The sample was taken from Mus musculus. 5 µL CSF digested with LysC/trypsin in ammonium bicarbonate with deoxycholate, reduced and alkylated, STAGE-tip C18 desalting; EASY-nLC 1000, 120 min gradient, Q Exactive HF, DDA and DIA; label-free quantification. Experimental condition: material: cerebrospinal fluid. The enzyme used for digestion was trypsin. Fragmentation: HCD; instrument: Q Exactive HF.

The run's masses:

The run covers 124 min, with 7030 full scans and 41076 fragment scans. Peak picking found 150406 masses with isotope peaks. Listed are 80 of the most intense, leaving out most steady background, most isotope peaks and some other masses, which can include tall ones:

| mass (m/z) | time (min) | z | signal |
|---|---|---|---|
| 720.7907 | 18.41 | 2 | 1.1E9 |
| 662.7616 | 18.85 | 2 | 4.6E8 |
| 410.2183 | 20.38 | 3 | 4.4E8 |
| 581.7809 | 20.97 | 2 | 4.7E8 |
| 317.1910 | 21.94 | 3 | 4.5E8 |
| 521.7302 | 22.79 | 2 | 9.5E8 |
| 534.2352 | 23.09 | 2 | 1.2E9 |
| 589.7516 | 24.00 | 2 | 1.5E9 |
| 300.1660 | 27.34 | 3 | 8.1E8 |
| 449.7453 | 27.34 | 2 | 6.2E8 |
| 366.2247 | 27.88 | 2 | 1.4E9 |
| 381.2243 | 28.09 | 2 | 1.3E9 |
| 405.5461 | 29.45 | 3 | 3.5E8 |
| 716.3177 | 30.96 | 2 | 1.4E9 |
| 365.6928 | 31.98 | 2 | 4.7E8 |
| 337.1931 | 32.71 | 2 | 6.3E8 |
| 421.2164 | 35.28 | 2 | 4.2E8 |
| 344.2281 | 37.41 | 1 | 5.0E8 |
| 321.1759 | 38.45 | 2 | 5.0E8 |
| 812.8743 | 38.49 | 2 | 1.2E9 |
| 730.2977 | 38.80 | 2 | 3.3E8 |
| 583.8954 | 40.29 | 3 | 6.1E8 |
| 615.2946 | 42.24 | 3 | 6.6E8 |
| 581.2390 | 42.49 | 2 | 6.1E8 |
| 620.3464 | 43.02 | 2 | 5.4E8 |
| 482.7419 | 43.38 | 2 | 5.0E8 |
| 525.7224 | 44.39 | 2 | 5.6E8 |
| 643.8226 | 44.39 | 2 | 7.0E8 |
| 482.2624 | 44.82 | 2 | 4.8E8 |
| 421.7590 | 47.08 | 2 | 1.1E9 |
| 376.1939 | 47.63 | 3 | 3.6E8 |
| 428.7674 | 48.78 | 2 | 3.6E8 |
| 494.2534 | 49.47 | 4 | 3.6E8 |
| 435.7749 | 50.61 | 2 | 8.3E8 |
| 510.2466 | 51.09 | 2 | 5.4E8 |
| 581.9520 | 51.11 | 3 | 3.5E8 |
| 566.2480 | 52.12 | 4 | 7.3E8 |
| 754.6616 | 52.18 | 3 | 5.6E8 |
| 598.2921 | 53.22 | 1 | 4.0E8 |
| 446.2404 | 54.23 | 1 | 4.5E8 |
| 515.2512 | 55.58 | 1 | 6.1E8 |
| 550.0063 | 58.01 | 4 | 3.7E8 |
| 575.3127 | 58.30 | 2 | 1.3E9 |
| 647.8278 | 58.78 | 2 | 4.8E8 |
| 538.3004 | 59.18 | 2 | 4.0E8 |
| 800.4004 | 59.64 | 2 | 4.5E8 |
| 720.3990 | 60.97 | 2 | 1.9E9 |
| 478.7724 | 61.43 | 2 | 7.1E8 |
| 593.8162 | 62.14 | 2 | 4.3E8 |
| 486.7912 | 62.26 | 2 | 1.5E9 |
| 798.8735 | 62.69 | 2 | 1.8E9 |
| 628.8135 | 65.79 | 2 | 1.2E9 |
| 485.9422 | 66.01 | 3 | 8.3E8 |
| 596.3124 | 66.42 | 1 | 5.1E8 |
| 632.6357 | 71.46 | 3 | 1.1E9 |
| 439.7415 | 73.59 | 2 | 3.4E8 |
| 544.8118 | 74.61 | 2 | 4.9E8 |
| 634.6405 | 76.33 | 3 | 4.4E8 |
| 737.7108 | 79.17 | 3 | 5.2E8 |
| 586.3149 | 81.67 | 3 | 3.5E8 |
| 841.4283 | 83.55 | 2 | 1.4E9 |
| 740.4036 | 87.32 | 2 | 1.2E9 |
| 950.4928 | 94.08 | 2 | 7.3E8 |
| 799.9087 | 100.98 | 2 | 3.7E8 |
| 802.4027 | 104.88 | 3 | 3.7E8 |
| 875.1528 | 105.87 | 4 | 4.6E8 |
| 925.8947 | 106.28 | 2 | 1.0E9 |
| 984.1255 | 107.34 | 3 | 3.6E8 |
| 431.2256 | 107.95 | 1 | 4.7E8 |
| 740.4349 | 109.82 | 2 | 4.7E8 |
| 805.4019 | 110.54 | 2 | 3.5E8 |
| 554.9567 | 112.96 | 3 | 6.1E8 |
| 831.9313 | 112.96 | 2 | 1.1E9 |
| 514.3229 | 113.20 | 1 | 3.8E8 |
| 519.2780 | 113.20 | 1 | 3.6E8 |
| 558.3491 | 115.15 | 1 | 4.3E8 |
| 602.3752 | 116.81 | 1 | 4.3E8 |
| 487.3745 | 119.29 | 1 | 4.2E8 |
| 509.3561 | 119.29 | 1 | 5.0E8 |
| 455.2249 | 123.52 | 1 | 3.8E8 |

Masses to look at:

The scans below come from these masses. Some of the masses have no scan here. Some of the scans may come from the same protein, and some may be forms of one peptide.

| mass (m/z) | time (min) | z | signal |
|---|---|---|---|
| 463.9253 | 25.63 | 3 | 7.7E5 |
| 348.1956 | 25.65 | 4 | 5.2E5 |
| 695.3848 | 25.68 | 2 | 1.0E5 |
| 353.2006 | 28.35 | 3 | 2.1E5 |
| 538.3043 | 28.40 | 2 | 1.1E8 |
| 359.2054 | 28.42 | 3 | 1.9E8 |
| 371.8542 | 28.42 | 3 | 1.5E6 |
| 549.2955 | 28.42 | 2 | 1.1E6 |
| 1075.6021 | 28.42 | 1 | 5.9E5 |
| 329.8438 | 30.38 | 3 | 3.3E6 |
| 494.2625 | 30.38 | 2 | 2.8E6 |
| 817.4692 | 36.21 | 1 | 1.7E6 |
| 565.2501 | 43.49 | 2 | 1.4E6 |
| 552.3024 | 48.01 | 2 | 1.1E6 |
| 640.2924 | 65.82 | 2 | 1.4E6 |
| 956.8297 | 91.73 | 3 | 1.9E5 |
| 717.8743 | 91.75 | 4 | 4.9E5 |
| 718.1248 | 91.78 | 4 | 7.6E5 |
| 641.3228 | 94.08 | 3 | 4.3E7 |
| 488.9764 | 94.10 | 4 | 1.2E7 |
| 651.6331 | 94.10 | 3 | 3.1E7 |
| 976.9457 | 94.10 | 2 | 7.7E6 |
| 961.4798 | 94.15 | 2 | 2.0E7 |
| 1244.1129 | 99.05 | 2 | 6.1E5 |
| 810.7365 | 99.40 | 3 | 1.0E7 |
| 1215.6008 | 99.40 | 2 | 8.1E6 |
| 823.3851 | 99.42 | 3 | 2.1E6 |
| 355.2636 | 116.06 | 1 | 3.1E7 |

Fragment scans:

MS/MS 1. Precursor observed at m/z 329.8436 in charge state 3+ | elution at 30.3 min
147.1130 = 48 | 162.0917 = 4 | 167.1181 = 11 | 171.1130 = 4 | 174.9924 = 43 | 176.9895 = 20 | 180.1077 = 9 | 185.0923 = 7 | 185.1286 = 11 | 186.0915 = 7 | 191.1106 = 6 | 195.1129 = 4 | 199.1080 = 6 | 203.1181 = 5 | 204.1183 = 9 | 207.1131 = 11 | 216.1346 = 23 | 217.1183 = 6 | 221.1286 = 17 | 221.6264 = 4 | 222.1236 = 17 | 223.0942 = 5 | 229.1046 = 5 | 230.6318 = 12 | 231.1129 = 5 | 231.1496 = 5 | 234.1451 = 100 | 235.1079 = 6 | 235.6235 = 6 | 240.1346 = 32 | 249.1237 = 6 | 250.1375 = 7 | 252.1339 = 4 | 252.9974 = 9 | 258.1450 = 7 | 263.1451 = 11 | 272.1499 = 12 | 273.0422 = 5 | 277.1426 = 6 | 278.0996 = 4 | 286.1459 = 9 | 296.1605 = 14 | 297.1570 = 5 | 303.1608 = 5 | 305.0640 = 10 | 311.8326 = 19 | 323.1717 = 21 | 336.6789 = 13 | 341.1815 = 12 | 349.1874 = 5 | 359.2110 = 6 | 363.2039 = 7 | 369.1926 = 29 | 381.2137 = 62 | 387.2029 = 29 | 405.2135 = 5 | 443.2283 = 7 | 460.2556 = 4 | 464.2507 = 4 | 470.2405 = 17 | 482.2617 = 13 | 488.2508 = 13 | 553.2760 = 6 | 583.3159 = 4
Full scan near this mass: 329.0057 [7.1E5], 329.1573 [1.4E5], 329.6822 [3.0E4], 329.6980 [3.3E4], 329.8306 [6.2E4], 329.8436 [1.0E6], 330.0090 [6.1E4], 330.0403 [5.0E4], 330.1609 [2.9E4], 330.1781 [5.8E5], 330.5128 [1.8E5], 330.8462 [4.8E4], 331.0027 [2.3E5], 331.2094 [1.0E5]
Top hit: EKFTTFSK
Posterior probability: 99%
From: Prostaglandin-H2 D-isomerase (Ptgds, O09114)
Identified fragments: y1 147.1130, y3^2 191.1106, int FS-CO 207.1131, y2-H2O 216.1346, y2-NH3 217.1183, int FT-CO 221.1286, int FT-H2O 231.1129, y2 234.1451, int FS 235.1079, b2-H2O 240.1346, int FT 249.1237, b2 258.1450, y3-H2O 363.2039, y3 381.2137, b3-H2O 387.2029, b3 405.2135, y4-H2O 464.2507, y4 482.2617, b4-H2O 488.2508

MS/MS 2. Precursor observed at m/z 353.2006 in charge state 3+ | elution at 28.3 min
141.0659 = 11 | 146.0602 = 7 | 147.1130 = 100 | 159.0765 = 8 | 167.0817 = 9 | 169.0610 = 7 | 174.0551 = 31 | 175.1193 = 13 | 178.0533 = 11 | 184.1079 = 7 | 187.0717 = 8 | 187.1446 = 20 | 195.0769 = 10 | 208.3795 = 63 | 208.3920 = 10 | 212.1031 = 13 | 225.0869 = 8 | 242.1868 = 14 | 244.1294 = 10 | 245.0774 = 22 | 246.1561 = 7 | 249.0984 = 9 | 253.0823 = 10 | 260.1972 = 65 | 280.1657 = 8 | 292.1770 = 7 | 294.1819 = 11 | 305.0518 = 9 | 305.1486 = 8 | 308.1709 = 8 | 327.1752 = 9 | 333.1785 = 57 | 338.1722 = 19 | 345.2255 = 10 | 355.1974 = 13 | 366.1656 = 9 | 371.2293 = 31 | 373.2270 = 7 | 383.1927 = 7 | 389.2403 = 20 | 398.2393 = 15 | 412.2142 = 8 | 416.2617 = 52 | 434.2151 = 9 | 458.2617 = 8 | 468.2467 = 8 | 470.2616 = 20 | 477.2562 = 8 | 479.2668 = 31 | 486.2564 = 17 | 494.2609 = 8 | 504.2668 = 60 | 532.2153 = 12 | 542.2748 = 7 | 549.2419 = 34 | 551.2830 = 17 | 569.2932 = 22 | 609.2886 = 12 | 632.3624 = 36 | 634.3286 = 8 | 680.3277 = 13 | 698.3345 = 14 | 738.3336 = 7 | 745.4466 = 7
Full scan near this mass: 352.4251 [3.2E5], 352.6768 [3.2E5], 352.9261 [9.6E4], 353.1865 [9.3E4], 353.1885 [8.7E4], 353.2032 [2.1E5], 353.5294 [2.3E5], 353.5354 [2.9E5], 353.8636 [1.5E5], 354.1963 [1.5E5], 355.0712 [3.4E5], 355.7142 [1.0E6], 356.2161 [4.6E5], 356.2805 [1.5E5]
Top hit: T[Dehydrated]QTLKDELK
Posterior probability: 85%
Other possibilities: something unlisted, 15%
From: Prostaglandin-H2 D-isomerase (Ptgds, O09114)
Identified fragments: y1 147.1130, a2 184.1079, b2-NH3 195.0769, b2 212.1031, y2-H2O 242.1868, y2 260.1972, y5-NH3^2 308.1709, y3-H2O 371.2293, y6^2 373.2270, y3 389.2403, int TLKD 458.2617, y8-NH3^2 479.2668, y4-H2O 486.2564, y4 504.2668, y5 632.3624, y6 745.4466

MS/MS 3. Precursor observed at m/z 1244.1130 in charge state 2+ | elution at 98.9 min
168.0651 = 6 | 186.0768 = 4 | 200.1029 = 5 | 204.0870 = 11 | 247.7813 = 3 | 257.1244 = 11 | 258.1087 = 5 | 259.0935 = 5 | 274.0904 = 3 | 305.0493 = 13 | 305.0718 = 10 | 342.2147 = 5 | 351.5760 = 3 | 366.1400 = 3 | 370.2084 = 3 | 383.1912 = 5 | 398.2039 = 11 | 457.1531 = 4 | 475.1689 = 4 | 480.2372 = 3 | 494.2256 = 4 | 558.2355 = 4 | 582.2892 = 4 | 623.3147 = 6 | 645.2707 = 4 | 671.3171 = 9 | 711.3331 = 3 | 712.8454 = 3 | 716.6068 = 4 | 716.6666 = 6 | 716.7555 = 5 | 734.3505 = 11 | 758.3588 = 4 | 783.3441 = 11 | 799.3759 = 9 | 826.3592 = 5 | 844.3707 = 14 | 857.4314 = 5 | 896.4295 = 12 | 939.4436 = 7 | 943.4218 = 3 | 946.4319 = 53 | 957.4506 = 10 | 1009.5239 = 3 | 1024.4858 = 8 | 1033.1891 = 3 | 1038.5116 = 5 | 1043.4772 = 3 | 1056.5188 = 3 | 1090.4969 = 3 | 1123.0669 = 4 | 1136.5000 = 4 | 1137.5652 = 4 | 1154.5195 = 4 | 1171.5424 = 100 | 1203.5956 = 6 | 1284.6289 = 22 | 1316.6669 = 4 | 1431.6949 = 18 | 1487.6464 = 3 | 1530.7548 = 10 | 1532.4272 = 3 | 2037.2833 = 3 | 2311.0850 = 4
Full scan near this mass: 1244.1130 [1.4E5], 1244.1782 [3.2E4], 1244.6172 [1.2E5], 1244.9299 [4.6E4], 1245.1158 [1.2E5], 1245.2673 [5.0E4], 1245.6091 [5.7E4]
Top hit: AQGLTEEDIVFLPQPDK[Carbamidomethyl]C[Carbamidomethyl]IQE
Posterior probability: 75%
Other possibilities: something unlisted, 25%
From: Prostaglandin-H2 D-isomerase (Ptgds, O09114), if the peptide is right
Identified fragments: b2 200.1029, b3 257.1244, y2-H2O 258.1087, y2-NH3 259.0935, a4 342.2147, b4 370.2084, int PDK[Carbamidomethyl] 398.2039, int TEED 475.1689, int PDK[Carbamidomethyl]C[Carbamidomethyl] 558.2355, b6-H2O 582.2892, int PQPDK[Carbamidomethyl] 623.3147, int PDK[Carbamidomethyl]C[Carbamidomethyl]I 671.3171, b7-H2O 711.3331, y5 734.3505, int PQPDK[Carbamidomethyl]C[Carbamidomethyl] 783.3441, int PDK[Carbamidomethyl]C[Carbamidomethyl]IQ 799.3759, b8-H2O 826.3592, b8 844.3707, b9-H2O 939.4436, y7 946.4319, b9 957.4506, b10-H2O 1038.5116, b10 1056.5188, y9-NH3 1154.5195, y9 1171.5424, b11 1203.5956, y10 1284.6289, b12 1316.6669, y11 1431.6949, y12 1530.7548

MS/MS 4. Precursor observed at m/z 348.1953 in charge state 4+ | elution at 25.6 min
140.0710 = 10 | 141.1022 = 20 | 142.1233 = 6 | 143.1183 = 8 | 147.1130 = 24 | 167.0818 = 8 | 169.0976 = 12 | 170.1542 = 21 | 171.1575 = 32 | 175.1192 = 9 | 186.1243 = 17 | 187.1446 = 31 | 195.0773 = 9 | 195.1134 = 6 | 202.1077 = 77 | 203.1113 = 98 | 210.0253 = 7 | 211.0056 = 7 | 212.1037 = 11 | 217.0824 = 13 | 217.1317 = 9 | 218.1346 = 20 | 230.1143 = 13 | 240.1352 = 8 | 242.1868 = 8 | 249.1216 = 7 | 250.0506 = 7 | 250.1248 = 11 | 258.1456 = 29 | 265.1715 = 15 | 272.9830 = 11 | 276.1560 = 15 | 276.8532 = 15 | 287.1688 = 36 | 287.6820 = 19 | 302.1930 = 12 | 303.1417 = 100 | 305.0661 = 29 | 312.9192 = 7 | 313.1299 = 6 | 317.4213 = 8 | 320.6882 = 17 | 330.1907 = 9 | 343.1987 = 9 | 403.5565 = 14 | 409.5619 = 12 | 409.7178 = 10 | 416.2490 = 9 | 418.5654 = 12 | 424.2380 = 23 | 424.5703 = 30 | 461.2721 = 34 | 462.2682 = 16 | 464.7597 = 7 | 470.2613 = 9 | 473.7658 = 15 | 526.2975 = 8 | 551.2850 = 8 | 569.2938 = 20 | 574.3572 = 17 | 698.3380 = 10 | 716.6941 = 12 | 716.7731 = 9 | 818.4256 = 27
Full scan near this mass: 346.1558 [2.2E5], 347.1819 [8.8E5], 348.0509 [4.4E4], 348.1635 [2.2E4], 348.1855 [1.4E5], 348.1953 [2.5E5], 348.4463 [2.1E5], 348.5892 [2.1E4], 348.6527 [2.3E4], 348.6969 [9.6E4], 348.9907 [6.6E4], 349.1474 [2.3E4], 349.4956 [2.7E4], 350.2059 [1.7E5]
Top hit: TQTLKDELK[Carbamidomethyl]EK
Posterior probability: 75%
Other possibilities: something unlisted, 25%
From: Prostaglandin-H2 D-isomerase (Ptgds, O09114), if the peptide is right
Identified fragments: y1 147.1130, b2-H2O 212.1037, b2 230.1143, y2-H2O 258.1456, y2 276.1560, y4^2 287.6820, y5-H2O^2 343.1987, y6^2 409.7178, y3 461.2721, y7-H2O^2 464.7597, y7^2 473.7658, y4 574.3572, y6 818.4256

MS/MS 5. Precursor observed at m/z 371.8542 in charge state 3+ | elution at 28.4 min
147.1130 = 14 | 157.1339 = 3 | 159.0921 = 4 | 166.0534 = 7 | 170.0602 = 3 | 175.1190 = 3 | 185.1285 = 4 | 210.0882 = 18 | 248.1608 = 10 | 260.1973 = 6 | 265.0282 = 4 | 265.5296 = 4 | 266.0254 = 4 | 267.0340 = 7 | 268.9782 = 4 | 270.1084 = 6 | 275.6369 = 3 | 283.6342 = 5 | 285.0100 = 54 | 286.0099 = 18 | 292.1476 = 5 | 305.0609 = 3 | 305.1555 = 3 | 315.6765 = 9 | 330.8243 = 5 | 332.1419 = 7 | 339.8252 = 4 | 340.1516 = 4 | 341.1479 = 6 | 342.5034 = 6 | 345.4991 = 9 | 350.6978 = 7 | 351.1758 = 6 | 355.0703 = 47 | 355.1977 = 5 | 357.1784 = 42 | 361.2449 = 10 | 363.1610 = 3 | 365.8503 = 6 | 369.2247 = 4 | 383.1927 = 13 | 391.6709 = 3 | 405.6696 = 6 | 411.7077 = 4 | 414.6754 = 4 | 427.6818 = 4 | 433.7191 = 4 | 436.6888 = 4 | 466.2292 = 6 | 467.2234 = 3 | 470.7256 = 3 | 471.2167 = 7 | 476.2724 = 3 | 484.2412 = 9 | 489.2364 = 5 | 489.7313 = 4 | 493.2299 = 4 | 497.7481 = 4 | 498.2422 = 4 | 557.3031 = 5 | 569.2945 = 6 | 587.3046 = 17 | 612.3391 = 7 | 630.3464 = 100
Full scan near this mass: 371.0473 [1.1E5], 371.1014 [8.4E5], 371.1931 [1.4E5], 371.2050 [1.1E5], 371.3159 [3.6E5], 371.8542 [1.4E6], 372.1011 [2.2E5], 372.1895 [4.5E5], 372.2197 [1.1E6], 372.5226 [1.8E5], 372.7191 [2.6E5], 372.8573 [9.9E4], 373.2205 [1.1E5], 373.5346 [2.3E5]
Top hit: no reliable match

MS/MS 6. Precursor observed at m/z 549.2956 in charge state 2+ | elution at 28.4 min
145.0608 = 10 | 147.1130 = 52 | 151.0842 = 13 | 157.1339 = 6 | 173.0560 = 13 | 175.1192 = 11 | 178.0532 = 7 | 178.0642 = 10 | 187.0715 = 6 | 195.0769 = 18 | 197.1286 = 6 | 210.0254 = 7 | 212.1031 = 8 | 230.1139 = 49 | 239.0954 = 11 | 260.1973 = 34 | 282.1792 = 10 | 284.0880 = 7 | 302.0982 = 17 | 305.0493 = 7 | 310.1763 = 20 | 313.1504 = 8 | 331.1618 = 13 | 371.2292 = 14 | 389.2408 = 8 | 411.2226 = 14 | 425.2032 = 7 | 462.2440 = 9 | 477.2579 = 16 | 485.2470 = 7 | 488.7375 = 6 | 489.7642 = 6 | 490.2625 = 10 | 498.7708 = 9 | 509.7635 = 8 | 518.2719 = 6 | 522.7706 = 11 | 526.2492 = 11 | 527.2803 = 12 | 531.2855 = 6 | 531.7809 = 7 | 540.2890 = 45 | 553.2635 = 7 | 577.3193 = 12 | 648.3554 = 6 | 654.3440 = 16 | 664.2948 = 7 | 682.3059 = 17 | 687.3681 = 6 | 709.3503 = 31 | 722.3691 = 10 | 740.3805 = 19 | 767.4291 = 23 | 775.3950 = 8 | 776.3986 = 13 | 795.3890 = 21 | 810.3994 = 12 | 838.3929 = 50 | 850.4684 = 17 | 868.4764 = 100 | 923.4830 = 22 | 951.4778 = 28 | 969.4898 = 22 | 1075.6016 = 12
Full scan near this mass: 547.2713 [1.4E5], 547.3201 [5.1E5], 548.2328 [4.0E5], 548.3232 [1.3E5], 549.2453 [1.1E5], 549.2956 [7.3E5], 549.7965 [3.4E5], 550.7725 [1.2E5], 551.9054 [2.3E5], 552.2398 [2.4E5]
Relative to scan 2, this peptide measures about 40.00 Da heavier. The peaks in common include scan 2's y1, y2 and y3.
Top hit: TQTLKDELK and a sodium ion in place of a proton (+21.982 Da), position not fixed by the fragments
Posterior probability: 90%
From: Prostaglandin-H2 D-isomerase (Ptgds, O09114)
Identified fragments: y1 147.1130, b2-H2O 212.1031, b2 230.1139, y2 260.1973, b3-H2O 313.1504, b3 331.1618, y3-H2O 371.2292, y3 389.2408, y8-H2O^2 489.7642, y8-NH3^2 490.2625, y8^2 498.7708, y4 526.2492, precursor-H2O^2 540.2890, y5 654.3440, b6 709.3503, y6 767.4291, a7 810.3994, b7 838.3929, y7-H2O 850.4684, y7 868.4764, a8 923.4830, b8 951.4778

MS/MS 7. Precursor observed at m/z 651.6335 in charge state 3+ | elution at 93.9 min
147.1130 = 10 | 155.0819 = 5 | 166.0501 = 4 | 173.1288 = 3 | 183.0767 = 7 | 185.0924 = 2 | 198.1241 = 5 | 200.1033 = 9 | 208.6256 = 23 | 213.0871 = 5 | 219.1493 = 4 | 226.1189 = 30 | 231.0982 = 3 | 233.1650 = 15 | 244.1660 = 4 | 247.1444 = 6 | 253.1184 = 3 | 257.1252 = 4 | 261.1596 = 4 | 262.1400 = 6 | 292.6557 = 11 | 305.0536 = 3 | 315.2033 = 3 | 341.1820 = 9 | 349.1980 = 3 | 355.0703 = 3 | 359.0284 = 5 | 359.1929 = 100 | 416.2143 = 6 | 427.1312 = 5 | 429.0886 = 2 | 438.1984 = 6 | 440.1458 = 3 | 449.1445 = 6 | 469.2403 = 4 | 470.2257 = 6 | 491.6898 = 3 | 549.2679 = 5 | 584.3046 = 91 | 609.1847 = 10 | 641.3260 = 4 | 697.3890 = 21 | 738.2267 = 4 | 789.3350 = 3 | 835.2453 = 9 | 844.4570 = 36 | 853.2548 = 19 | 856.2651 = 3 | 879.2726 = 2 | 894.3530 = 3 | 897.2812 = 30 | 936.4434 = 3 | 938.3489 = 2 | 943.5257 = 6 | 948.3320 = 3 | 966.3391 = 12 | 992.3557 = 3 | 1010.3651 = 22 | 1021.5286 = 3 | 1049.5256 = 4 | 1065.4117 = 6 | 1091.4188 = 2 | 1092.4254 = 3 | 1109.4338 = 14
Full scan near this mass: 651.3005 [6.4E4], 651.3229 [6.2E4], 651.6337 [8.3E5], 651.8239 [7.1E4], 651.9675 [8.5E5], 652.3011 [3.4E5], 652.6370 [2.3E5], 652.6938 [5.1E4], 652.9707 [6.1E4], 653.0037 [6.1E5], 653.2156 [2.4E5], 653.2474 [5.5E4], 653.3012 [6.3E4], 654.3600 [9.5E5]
Top hit: AQGLTEEDIVFLPQPDK plus an iron(III) ion in place of three protons (+52.911 Da), site not determined
Posterior probability: 90%
From: Prostaglandin-H2 D-isomerase (Ptgds, O09114)
Identified fragments: y1 147.1130, b2-NH3 183.0767, int PD-CO 185.0924, int PQ-CO 198.1241, b2 200.1033, int PD 213.0871, int VF-CO 219.1493, int PQ 226.1189, int FL-CO 233.1650, int VF 247.1444, b3 257.1252, int FL 261.1596, y2 262.1400, y5^2 292.6557, y3-H2O 341.1820, y6^2 349.1980, y3 359.1929, int PQPD 438.1984, y4-H2O 469.2403, y4-NH3 470.2257, y5 584.3046, y6 697.3890, y7 844.4570, b8-H2O 879.2726, b8 897.2812, y8 943.5257, b9-H2O 992.3557, b9 1010.3651, b10-H2O 1091.4188, b10-H2O isotope 1092.4254, b10 1109.4338

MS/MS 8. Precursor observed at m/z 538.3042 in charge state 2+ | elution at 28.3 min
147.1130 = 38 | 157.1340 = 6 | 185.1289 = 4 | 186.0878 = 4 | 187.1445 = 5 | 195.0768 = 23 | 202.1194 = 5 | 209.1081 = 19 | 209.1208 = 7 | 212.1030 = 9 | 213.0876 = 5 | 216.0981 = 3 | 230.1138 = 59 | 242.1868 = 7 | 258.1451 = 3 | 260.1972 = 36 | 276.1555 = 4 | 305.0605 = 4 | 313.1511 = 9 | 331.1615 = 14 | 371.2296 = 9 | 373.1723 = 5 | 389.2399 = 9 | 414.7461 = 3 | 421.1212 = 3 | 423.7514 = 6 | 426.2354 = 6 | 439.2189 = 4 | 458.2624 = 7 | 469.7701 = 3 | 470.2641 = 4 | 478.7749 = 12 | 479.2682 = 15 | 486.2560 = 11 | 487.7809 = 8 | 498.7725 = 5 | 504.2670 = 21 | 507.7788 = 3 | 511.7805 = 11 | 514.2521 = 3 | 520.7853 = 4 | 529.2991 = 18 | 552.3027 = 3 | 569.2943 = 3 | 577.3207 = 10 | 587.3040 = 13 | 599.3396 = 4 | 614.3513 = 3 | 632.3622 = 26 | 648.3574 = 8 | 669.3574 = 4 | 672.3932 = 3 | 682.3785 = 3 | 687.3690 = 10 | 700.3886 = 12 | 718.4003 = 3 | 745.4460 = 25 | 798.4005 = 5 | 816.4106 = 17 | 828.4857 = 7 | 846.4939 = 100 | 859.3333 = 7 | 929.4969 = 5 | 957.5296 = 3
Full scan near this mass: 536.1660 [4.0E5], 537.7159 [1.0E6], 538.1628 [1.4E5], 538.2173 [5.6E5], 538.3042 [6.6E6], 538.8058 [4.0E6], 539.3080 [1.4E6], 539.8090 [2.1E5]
Against scan 2, this peptide measures about 18.01 Da heavier. The peaks in common include scan 2's y1, y2, y3, y4, y5 and y6. Shifted by that mass: that scan's b2 to 230.1138.
Top hit: TQTLKDELK
Posterior probability: 99%
From: Prostaglandin-H2 D-isomerase (Ptgds, O09114)
Identified fragments: y1 147.1130, a2 202.1194, b2-H2O 212.1030, b2-NH3 213.0876, b2 230.1138, y2-H2O 242.1868, y2 260.1972, b3-H2O 313.1511, b3 331.1615, y3-H2O 371.2296, int KDE 373.1723, y3 389.2399, y7-H2O^2 414.7461, y7^2 423.7514, b4-H2O 426.2354, int TLKD 458.2624, y8-H2O^2 478.7749, y8-NH3^2 479.2682, y4-H2O 486.2560, y8^2 487.7809, y4 504.2670, precursor-H2O^2 529.2991, y5-H2O 614.3513, y5 632.3622, b6-H2O 669.3574, b6 687.3690, y6 745.4460, b7-H2O 798.4005, b7 816.4106, y7-H2O 828.4857, y7 846.4939, b8 929.4969, y8-NH3 957.5296

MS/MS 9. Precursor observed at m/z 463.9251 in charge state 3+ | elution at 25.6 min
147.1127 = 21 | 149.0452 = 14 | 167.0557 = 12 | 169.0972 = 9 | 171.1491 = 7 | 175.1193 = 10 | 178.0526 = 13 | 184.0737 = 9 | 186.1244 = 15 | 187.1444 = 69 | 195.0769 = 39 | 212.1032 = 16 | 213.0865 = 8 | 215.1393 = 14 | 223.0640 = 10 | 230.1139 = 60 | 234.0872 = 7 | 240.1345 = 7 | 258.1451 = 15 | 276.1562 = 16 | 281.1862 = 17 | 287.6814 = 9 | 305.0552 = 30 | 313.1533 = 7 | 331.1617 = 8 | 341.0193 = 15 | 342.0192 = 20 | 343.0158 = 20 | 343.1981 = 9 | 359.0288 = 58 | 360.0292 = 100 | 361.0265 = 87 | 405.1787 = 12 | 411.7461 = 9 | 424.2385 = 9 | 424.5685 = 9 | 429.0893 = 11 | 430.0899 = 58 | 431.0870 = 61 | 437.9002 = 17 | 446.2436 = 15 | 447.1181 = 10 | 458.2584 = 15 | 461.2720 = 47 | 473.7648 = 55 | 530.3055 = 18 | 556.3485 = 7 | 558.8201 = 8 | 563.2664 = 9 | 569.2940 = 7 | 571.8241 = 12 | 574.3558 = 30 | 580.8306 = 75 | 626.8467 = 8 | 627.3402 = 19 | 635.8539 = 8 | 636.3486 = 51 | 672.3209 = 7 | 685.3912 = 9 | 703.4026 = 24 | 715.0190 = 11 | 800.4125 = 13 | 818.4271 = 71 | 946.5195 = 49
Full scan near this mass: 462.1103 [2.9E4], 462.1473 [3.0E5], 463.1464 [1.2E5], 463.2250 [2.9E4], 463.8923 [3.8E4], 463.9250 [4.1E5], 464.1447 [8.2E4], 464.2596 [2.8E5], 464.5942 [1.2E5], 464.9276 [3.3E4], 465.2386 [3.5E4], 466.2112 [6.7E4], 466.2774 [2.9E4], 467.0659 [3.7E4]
Against scan 8, this peptide measures about 314.16 Da heavier. Recurring here: scan 8's b2, b3 and y1. Shifted by that mass, divided by the ion's charge: scan 8's y2 to 574.3558 (y4 here), y3 to 703.4026 (y5 here), y4 to 818.4271 (y6 here), y5 to 946.5195 (y7 here), y7^2 to 580.8306 (y9^2 here).
Top hit: TQTLKDELK[Carbamidomethyl]EK
Posterior probability: 90%
From: Prostaglandin-H2 D-isomerase (Ptgds, O09114)
Identified fragments: y1 147.1127, int TL-CO 187.1444, b2-H2O 212.1032, b2-NH3 213.0865, int TL 215.1393, b2 230.1139, y2-H2O 258.1451, y2 276.1562, y4^2 287.6814, b3-H2O 313.1533, b3 331.1617, y5-H2O^2 343.1981, int TLKD 458.2584, y3 461.2720, y7^2 473.7648, y8^2 530.3055, y4-H2O 556.3485, y9-H2O^2 571.8241, y4 574.3558, y9^2 580.8306, y10-H2O^2 635.8539, y10-NH3^2 636.3486, y5-H2O 685.3912, y5 703.4026, y6-H2O 800.4125, y6 818.4271, y7 946.5195

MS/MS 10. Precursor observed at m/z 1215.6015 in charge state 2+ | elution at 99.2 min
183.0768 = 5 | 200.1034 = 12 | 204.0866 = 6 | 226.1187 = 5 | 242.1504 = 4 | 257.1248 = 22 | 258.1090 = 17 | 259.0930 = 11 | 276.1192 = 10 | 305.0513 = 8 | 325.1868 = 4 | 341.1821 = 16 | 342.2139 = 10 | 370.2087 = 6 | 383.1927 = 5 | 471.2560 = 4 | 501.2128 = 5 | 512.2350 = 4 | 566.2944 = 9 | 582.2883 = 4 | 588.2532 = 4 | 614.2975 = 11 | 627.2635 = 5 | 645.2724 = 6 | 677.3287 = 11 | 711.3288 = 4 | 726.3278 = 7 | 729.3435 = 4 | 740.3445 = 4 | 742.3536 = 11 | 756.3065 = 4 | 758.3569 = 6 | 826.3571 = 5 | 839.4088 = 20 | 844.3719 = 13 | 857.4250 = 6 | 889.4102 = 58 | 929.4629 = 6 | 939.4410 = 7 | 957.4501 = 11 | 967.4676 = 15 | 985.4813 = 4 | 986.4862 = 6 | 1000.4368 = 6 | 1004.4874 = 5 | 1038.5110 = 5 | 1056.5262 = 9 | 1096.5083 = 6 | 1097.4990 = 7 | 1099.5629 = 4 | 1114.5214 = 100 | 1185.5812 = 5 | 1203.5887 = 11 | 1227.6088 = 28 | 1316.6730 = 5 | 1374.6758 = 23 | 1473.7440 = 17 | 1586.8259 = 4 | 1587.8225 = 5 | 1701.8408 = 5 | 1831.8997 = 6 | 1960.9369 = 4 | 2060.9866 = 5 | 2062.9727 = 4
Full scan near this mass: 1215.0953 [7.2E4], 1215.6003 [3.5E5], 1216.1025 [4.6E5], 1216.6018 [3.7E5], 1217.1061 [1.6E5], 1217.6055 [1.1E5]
Top hit: AQGLTEEDIVFLPQPDKC[Carbamidomethyl]IQE
Posterior probability: 99%
From: Prostaglandin-H2 D-isomerase (Ptgds, O09114)
Identified fragments: b2-NH3 183.0768, b2 200.1034, int PQ 226.1187, int IQ 242.1504, b3 257.1248, y2-H2O 258.1090, y2-NH3 259.0930, y2 276.1192, int PDK 341.1821, a4 342.2139, b4 370.2087, b5 471.2560, int PDKC[Carbamidomethyl] 501.2128, int PQPDK 566.2944, b6-H2O 582.2883, int PDKC[Carbamidomethyl]I 614.2975, y5 677.3287, b7-H2O 711.3288, int PQPDKC[Carbamidomethyl] 726.3278, b7 729.3435, int PDKC[Carbamidomethyl]IQ 742.3536, b8-H2O 826.3571, b8 844.3719, y7 889.4102, a9 929.4629, b9-H2O 939.4410, b9 957.4501, y8-NH3 1000.4368, b10-H2O 1038.5110, b10 1056.5262, y9-H2O 1096.5083, y9-NH3 1097.4990, y9 1114.5214, b11-H2O 1185.5812, b11 1203.5887, y10 1227.6088, b12 1316.6730, y11 1374.6758, y12 1473.7440, y13 1586.8259, y13 isotope 1587.8225, y14 1701.8408, y17 2060.9866

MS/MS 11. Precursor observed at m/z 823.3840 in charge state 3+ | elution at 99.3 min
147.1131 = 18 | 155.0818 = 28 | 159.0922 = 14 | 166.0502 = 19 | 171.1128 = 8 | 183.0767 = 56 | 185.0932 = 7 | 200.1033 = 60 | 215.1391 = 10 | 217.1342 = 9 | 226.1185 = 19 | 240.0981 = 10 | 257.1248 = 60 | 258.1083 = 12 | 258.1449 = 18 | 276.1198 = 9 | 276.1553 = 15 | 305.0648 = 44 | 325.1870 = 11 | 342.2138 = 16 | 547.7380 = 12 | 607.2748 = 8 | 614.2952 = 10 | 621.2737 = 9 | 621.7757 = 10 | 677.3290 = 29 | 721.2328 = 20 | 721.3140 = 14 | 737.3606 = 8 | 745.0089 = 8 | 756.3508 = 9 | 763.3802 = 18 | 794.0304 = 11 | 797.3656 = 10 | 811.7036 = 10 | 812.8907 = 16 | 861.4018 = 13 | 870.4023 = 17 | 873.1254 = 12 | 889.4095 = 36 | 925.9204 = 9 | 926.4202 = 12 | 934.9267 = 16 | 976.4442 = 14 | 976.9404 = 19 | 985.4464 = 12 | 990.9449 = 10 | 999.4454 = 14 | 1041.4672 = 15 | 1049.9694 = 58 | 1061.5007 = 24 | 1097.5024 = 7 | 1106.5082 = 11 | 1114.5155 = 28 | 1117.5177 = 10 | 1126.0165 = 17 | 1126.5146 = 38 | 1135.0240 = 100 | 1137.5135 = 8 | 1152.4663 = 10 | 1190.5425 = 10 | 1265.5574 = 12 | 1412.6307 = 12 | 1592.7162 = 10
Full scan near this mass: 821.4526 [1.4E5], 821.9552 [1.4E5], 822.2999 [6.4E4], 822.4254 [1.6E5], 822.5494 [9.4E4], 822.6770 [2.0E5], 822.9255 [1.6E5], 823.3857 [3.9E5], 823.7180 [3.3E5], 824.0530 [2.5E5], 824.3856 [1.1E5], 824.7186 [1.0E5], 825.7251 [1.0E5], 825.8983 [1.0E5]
Top hit: not identified

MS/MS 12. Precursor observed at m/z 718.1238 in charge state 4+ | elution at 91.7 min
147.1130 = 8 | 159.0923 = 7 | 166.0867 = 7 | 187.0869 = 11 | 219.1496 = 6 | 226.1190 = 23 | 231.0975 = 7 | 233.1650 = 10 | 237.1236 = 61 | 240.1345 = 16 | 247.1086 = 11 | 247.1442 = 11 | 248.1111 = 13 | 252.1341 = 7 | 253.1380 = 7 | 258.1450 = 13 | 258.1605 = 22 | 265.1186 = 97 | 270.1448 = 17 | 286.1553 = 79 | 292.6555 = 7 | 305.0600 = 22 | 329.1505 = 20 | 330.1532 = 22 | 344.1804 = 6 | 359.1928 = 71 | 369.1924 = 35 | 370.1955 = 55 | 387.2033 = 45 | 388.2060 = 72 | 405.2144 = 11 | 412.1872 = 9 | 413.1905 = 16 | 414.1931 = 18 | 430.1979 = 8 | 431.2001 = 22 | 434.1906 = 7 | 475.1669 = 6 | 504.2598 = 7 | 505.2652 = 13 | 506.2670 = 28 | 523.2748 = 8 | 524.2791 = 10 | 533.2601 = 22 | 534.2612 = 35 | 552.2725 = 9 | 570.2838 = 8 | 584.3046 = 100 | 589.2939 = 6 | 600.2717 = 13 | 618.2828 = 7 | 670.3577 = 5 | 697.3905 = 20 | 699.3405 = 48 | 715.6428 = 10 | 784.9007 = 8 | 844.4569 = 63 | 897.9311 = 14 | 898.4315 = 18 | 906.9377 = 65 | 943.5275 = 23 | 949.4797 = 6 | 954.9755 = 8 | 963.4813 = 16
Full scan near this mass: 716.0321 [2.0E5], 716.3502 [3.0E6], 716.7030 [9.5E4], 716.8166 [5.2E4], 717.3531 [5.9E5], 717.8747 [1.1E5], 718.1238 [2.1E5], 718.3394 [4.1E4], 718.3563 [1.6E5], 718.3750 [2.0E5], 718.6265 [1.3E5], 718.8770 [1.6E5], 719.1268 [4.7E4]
Top hit: EKFTTFSKAQGLTEEDIVFLPQPDK with an M+1 precursor
Posterior probability: 90%
From: Prostaglandin-H2 D-isomerase (Ptgds, O09114)
Identified fragments: y1 147.1130, b2-H2O 240.1345, b2 258.1450, y5^2 292.6555, int LTE 344.1804, y3 359.1928, b3-H2O 387.2033, b3 405.2144, int TEED 475.1669, b4 506.2670, y5 584.3046, b5-H2O 589.2939, y6 697.3905, b14^2 784.9007, y7 844.4569, b16-H2O^2 897.9311, b16-NH3^2 898.4315, b16^2 906.9377, y8 943.5275, b17-NH3^2 954.9755, b17^2 963.4813

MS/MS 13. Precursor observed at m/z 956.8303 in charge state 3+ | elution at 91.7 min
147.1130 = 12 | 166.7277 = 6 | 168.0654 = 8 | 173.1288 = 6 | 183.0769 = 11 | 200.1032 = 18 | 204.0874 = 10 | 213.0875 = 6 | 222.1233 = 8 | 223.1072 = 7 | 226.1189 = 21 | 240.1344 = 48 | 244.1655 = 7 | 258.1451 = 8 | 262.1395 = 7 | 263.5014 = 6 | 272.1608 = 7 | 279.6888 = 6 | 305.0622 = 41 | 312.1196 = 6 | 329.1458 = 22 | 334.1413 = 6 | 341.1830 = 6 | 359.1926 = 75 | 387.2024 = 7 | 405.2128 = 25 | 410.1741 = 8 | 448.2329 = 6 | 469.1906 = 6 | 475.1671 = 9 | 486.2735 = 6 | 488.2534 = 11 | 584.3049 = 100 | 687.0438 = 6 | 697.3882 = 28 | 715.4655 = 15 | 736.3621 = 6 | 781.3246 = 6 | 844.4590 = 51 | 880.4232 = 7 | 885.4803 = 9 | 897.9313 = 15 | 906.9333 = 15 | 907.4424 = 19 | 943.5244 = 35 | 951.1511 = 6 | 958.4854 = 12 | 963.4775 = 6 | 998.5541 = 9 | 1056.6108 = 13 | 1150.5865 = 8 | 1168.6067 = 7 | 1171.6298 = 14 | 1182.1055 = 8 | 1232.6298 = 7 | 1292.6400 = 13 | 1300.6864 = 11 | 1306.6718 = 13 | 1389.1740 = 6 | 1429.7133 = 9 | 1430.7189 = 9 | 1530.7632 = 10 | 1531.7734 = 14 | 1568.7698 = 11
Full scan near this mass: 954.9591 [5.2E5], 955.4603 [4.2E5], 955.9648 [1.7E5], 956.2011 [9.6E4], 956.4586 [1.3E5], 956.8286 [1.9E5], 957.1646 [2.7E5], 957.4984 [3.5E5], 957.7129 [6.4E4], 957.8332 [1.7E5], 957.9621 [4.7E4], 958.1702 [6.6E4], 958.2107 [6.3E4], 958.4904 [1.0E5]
Compared with scan 1, the neutral mass is about 1880.96 Da heavier. Shared peaks include that scan's b2, b3 and y1.
Top hit: EKFTTFSKAQGLTEEDIVFLPQPDK
Posterior probability: 99%
From: Prostaglandin-H2 D-isomerase (Ptgds, O09114)
Identified fragments: y1 147.1130, int AQ 200.1032, int PD 213.0875, int PQ 226.1189, b2-H2O 240.1344, b2 258.1451, y2 262.1395, int GLT 272.1608, y3-H2O 341.1830, y3 359.1926, b3-H2O 387.2024, b3 405.2128, int TEED 475.1671, int FLPQ 486.2735, b4-H2O 488.2534, y5 584.3049, y6 697.3882, b6-H2O 736.3621, y7 844.4590, b16-H2O^2 897.9313, b16^2 906.9333, b16^2 isotope 907.4424, y8 943.5244, precursor-NH3^3 951.1511, b17^2 963.4775, y9 1056.6108, b10-H2O 1150.5865, b10 1168.6067, y10 1171.6298, y21^2 1182.1055, y22^2 1232.6298, y11 1300.6864, y12 1429.7133, y12 isotope 1430.7189, y13 1530.7632, y13 isotope 1531.7734, b14 1568.7698

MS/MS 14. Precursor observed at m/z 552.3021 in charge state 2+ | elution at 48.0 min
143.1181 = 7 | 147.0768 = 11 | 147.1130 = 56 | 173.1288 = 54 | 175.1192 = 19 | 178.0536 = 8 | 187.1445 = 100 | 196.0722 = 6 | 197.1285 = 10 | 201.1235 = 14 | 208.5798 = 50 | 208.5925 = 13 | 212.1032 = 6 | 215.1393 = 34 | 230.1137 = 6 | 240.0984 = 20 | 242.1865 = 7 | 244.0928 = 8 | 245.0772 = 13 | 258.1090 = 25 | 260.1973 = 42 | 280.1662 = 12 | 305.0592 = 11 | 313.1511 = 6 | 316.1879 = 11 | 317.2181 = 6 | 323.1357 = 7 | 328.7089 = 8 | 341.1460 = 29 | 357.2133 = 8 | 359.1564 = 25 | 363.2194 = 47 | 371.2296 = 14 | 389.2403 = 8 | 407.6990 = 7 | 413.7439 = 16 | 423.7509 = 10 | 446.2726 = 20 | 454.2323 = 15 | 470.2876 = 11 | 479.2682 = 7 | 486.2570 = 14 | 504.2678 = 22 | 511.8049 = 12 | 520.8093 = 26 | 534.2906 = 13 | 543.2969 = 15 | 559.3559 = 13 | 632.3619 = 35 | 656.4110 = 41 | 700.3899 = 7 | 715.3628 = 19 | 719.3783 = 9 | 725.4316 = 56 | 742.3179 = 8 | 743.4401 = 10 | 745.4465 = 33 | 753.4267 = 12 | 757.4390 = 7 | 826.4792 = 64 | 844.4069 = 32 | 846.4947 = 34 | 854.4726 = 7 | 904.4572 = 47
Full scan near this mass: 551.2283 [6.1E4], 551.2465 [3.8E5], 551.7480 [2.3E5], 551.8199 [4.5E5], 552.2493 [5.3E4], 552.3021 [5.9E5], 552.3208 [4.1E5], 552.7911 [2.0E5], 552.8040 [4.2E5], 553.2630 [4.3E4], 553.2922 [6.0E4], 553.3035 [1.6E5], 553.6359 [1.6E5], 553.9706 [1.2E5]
Against scan 8, the neutral mass is about 28.00 Da heavier. Recurring here: that scan's y1, y2, y3, y4, y5, y6, y7 and y7^2. Moved by the same mass: that scan's b2 to 258.1090, b3 to 359.1564, b6 to 715.3628, b7 to 844.4069.
Top hit: [Formyl]-TQTLKDELK
Posterior probability: 90%
From: Prostaglandin-H2 D-isomerase (Ptgds, O09114)
Identified fragments: y1 147.1130, a2 230.1137, b2-H2O 240.0984, y2-H2O 242.1865, b2 258.1090, y2 260.1973, b3-H2O 341.1460, int LKD 357.2133, b3 359.1564, y3-H2O 371.2296, y3 389.2403, y7^2 423.7509, b4-H2O 454.2323, y8-NH3^2 479.2682, y4-H2O 486.2570, y4 504.2678, precursor-H2O^2 543.2969, y5 632.3619, b6 715.3628, y6 745.4465, b7 844.4069, y7 846.4947

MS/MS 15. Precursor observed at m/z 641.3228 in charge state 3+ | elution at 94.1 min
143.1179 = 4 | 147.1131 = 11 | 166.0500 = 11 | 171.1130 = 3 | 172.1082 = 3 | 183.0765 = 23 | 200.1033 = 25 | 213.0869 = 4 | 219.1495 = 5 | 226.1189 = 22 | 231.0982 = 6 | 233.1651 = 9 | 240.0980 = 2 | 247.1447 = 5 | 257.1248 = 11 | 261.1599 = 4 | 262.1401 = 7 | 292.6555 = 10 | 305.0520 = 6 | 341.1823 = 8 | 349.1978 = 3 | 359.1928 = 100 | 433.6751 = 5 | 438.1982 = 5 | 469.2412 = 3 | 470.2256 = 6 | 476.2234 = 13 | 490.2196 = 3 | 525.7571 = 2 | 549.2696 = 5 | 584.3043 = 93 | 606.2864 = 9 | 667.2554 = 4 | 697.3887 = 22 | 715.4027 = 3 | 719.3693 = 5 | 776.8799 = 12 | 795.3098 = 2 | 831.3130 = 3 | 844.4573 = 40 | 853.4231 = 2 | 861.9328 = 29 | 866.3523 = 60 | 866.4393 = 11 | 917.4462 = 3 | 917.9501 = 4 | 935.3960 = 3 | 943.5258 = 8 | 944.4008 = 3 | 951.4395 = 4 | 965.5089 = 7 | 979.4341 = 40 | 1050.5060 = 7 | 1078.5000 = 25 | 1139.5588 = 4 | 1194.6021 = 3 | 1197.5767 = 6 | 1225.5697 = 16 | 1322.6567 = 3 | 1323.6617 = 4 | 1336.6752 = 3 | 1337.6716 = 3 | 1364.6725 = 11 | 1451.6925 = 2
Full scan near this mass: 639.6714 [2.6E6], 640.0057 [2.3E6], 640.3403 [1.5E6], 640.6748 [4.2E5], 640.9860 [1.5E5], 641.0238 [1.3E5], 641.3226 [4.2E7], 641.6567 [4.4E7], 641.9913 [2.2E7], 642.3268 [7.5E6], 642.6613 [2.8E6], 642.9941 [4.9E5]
Against scan 7, the neutral mass is about 30.93 Da lighter. The peaks in common include that scan's y2, y3, y5, y5^2, y6, y6^2, y7 and y8. Shifted by that mass: that scan's b8 to 866.3523, b9 to 979.4341, b10 to 1078.5000.
Top hit: AQGLTEEDIVFLPQPDK with a sodium ion in place of a proton (+21.982 Da); the site is not settled
Posterior probability: 90%
From: Prostaglandin-H2 D-isomerase (Ptgds, O09114)
Identified fragments: int GL-CO 143.1179, y1 147.1131, int GL 171.1130, a2 172.1082, b2-NH3 183.0765, b2 200.1033, int PD 213.0869, int VF-CO 219.1495, int PQ 226.1189, int TE 231.0982, int FL-CO 233.1651, b3-NH3 240.0980, int VF 247.1447, b3 257.1248, int FL 261.1599, y2 262.1401, y5^2 292.6555, y3-H2O 341.1823, y6^2 349.1978, y3 359.1928, int PQPD 438.1982, y4-H2O 469.2412, y4-NH3 470.2256, y5 584.3043, y6 697.3887, y13^2 776.8799, y7 844.4573, y15-NH3^2 853.4231, y15^2 861.9328, b8 866.3523, y16-NH3^2 917.4462, y16-NH3^2 isotope 917.9501, y8 943.5258, a9 951.4395, b9 979.4341, a10 1050.5060, b10 1078.5000, a11 1197.5767, b11 1225.5697, y11 1322.6567, y11 isotope 1323.6617, y12 1451.6925

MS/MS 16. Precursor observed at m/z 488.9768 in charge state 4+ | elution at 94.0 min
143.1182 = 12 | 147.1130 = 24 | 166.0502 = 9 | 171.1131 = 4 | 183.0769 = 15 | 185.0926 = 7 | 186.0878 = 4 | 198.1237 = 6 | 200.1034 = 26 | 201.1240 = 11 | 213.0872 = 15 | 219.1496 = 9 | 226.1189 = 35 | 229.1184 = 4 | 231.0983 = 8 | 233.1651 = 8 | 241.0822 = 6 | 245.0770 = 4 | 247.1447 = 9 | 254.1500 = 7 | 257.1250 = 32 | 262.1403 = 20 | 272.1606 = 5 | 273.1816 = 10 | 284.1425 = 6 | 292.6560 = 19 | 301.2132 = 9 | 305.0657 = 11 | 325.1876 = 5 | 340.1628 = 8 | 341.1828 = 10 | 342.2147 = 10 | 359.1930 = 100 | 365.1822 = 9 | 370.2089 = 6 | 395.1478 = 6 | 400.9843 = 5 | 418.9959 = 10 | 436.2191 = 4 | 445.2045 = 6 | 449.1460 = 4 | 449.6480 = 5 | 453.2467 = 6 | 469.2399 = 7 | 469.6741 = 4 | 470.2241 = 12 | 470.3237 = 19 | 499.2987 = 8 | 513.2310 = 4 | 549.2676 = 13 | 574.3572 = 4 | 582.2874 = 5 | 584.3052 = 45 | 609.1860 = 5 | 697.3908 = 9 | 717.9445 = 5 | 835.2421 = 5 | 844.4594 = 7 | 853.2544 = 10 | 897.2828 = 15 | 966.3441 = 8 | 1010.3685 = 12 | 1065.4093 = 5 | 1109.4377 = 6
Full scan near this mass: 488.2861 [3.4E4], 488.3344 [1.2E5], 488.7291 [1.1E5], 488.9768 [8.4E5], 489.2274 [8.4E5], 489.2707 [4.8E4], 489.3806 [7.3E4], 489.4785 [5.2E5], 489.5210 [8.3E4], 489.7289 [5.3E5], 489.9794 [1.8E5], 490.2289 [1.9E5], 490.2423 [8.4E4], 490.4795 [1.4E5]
The same neutral mass as scan 7, in a different charge state and at about the same time. A modification may sit on another residue here, which would move the fragments between the two sites. The peaks in common include that scan's b10, y1, y2, y3, y5, y5^2, y6 and y7.
Top hit: AQGLTEEDIVFLPQPDK plus an iron(III) ion in place of three protons (+52.911 Da), site not determined
Posterior probability: 90%
From: Prostaglandin-H2 D-isomerase (Ptgds, O09114)
Identified fragments: int GL-CO 143.1182, y1 147.1130, int GL 171.1131, b2-NH3 183.0769, int PD-CO 185.0926, int QG 186.0878, int PQ-CO 198.1237, b2 200.1034, int DI-CO 201.1240, int PD 213.0872, int VF-CO 219.1496, int PQ 226.1189, int DI 229.1184, int TE 231.0983, int VF 247.1447, int GLT-H2O 254.1500, b3 257.1250, y2 262.1403, int GLT 272.1606, y5-NH3^2 284.1425, y5^2 292.6560, y3-H2O 341.1828, a4 342.2147, y3 359.1930, b4 370.2089, b5-H2O 453.2467, y4-H2O 469.2399, y4-NH3 470.2241, b6-H2O 582.2874, y5 584.3052, y6 697.3908, y7 844.4594, b8 897.2828, b9 1010.3685, b10 1109.4377

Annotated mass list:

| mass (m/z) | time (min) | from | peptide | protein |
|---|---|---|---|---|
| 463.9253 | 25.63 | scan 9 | TQTLKDELK[Carbamidomethyl]EK | Ptgds |
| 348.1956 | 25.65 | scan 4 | TQTLKDELK[Carbamidomethyl]EK (uncertain) | Ptgds, if the peptide is right |
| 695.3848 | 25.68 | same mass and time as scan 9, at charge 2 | TQTLKDELK[Carbamidomethyl]EK | Ptgds |
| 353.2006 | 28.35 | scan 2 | T[Dehydrated]QTLKDELK | Ptgds |
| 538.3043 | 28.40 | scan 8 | TQTLKDELK | Ptgds |
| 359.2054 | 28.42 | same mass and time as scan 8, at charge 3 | TQTLKDELK | Ptgds |
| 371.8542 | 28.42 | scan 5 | not assigned | - |
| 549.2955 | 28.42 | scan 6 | TQTLKDELK + a sodium ion in place of a proton (+21.982 Da) (site open) | Ptgds |
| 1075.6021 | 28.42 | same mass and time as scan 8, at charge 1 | TQTLKDELK | Ptgds |
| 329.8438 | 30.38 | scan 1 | EKFTTFSK | Ptgds |
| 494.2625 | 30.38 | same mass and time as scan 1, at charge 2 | EKFTTFSK | Ptgds |
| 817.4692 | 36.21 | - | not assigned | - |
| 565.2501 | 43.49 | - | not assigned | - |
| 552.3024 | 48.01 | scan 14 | [Formyl]-TQTLKDELK | Ptgds |
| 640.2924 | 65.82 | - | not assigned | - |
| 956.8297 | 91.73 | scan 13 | EKFTTFSKAQGLTEEDIVFLPQPDK | Ptgds |
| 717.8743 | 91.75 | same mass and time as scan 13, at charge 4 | EKFTTFSKAQGLTEEDIVFLPQPDK | Ptgds |
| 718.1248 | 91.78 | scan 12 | EKFTTFSKAQGLTEEDIVFLPQPDK with an M+1 precursor | Ptgds |
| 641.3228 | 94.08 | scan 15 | AQGLTEEDIVFLPQPDK with a sodium ion in place of a proton (+21.982 Da) (unlocalised) | Ptgds |
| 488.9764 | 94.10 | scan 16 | AQGLTEEDIVFLPQPDK, carrying an iron(III) ion in place of three protons (+52.911 Da) at an undetermined site | Ptgds |
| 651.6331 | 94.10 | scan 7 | AQGLTEEDIVFLPQPDK and an iron(III) ion in place of three protons (+52.911 Da), position not fixed by the fragments | Ptgds |
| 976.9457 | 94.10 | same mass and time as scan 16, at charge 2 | AQGLTEEDIVFLPQPDK plus an iron(III) ion in place of three protons (+52.911 Da), site not determined | Ptgds |
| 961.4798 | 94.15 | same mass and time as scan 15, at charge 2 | AQGLTEEDIVFLPQPDK and a sodium ion in place of a proton (+21.982 Da), position not fixed by the fragments | Ptgds |
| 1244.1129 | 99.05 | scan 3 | AQGLTEEDIVFLPQPDK[Carbamidomethyl]C[Carbamidomethyl]IQE (uncertain) | Ptgds, if the peptide is right |
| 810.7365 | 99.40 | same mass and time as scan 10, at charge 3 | AQGLTEEDIVFLPQPDKC[Carbamidomethyl]IQE | Ptgds |
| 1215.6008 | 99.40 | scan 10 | AQGLTEEDIVFLPQPDKC[Carbamidomethyl]IQE | Ptgds |
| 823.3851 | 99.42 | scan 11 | not assigned | - |
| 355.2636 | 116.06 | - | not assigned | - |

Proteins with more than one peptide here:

- Scans 1, 2, 6, 7, 8, 9, 10, 12, 13, 14, 15 and 16: 6 peptides of Prostaglandin-H2 D-isomerase (Ptgds, O09114). These scans cover residues 152-189 of its 189 residues. Scans 3 and 4 may belong here too.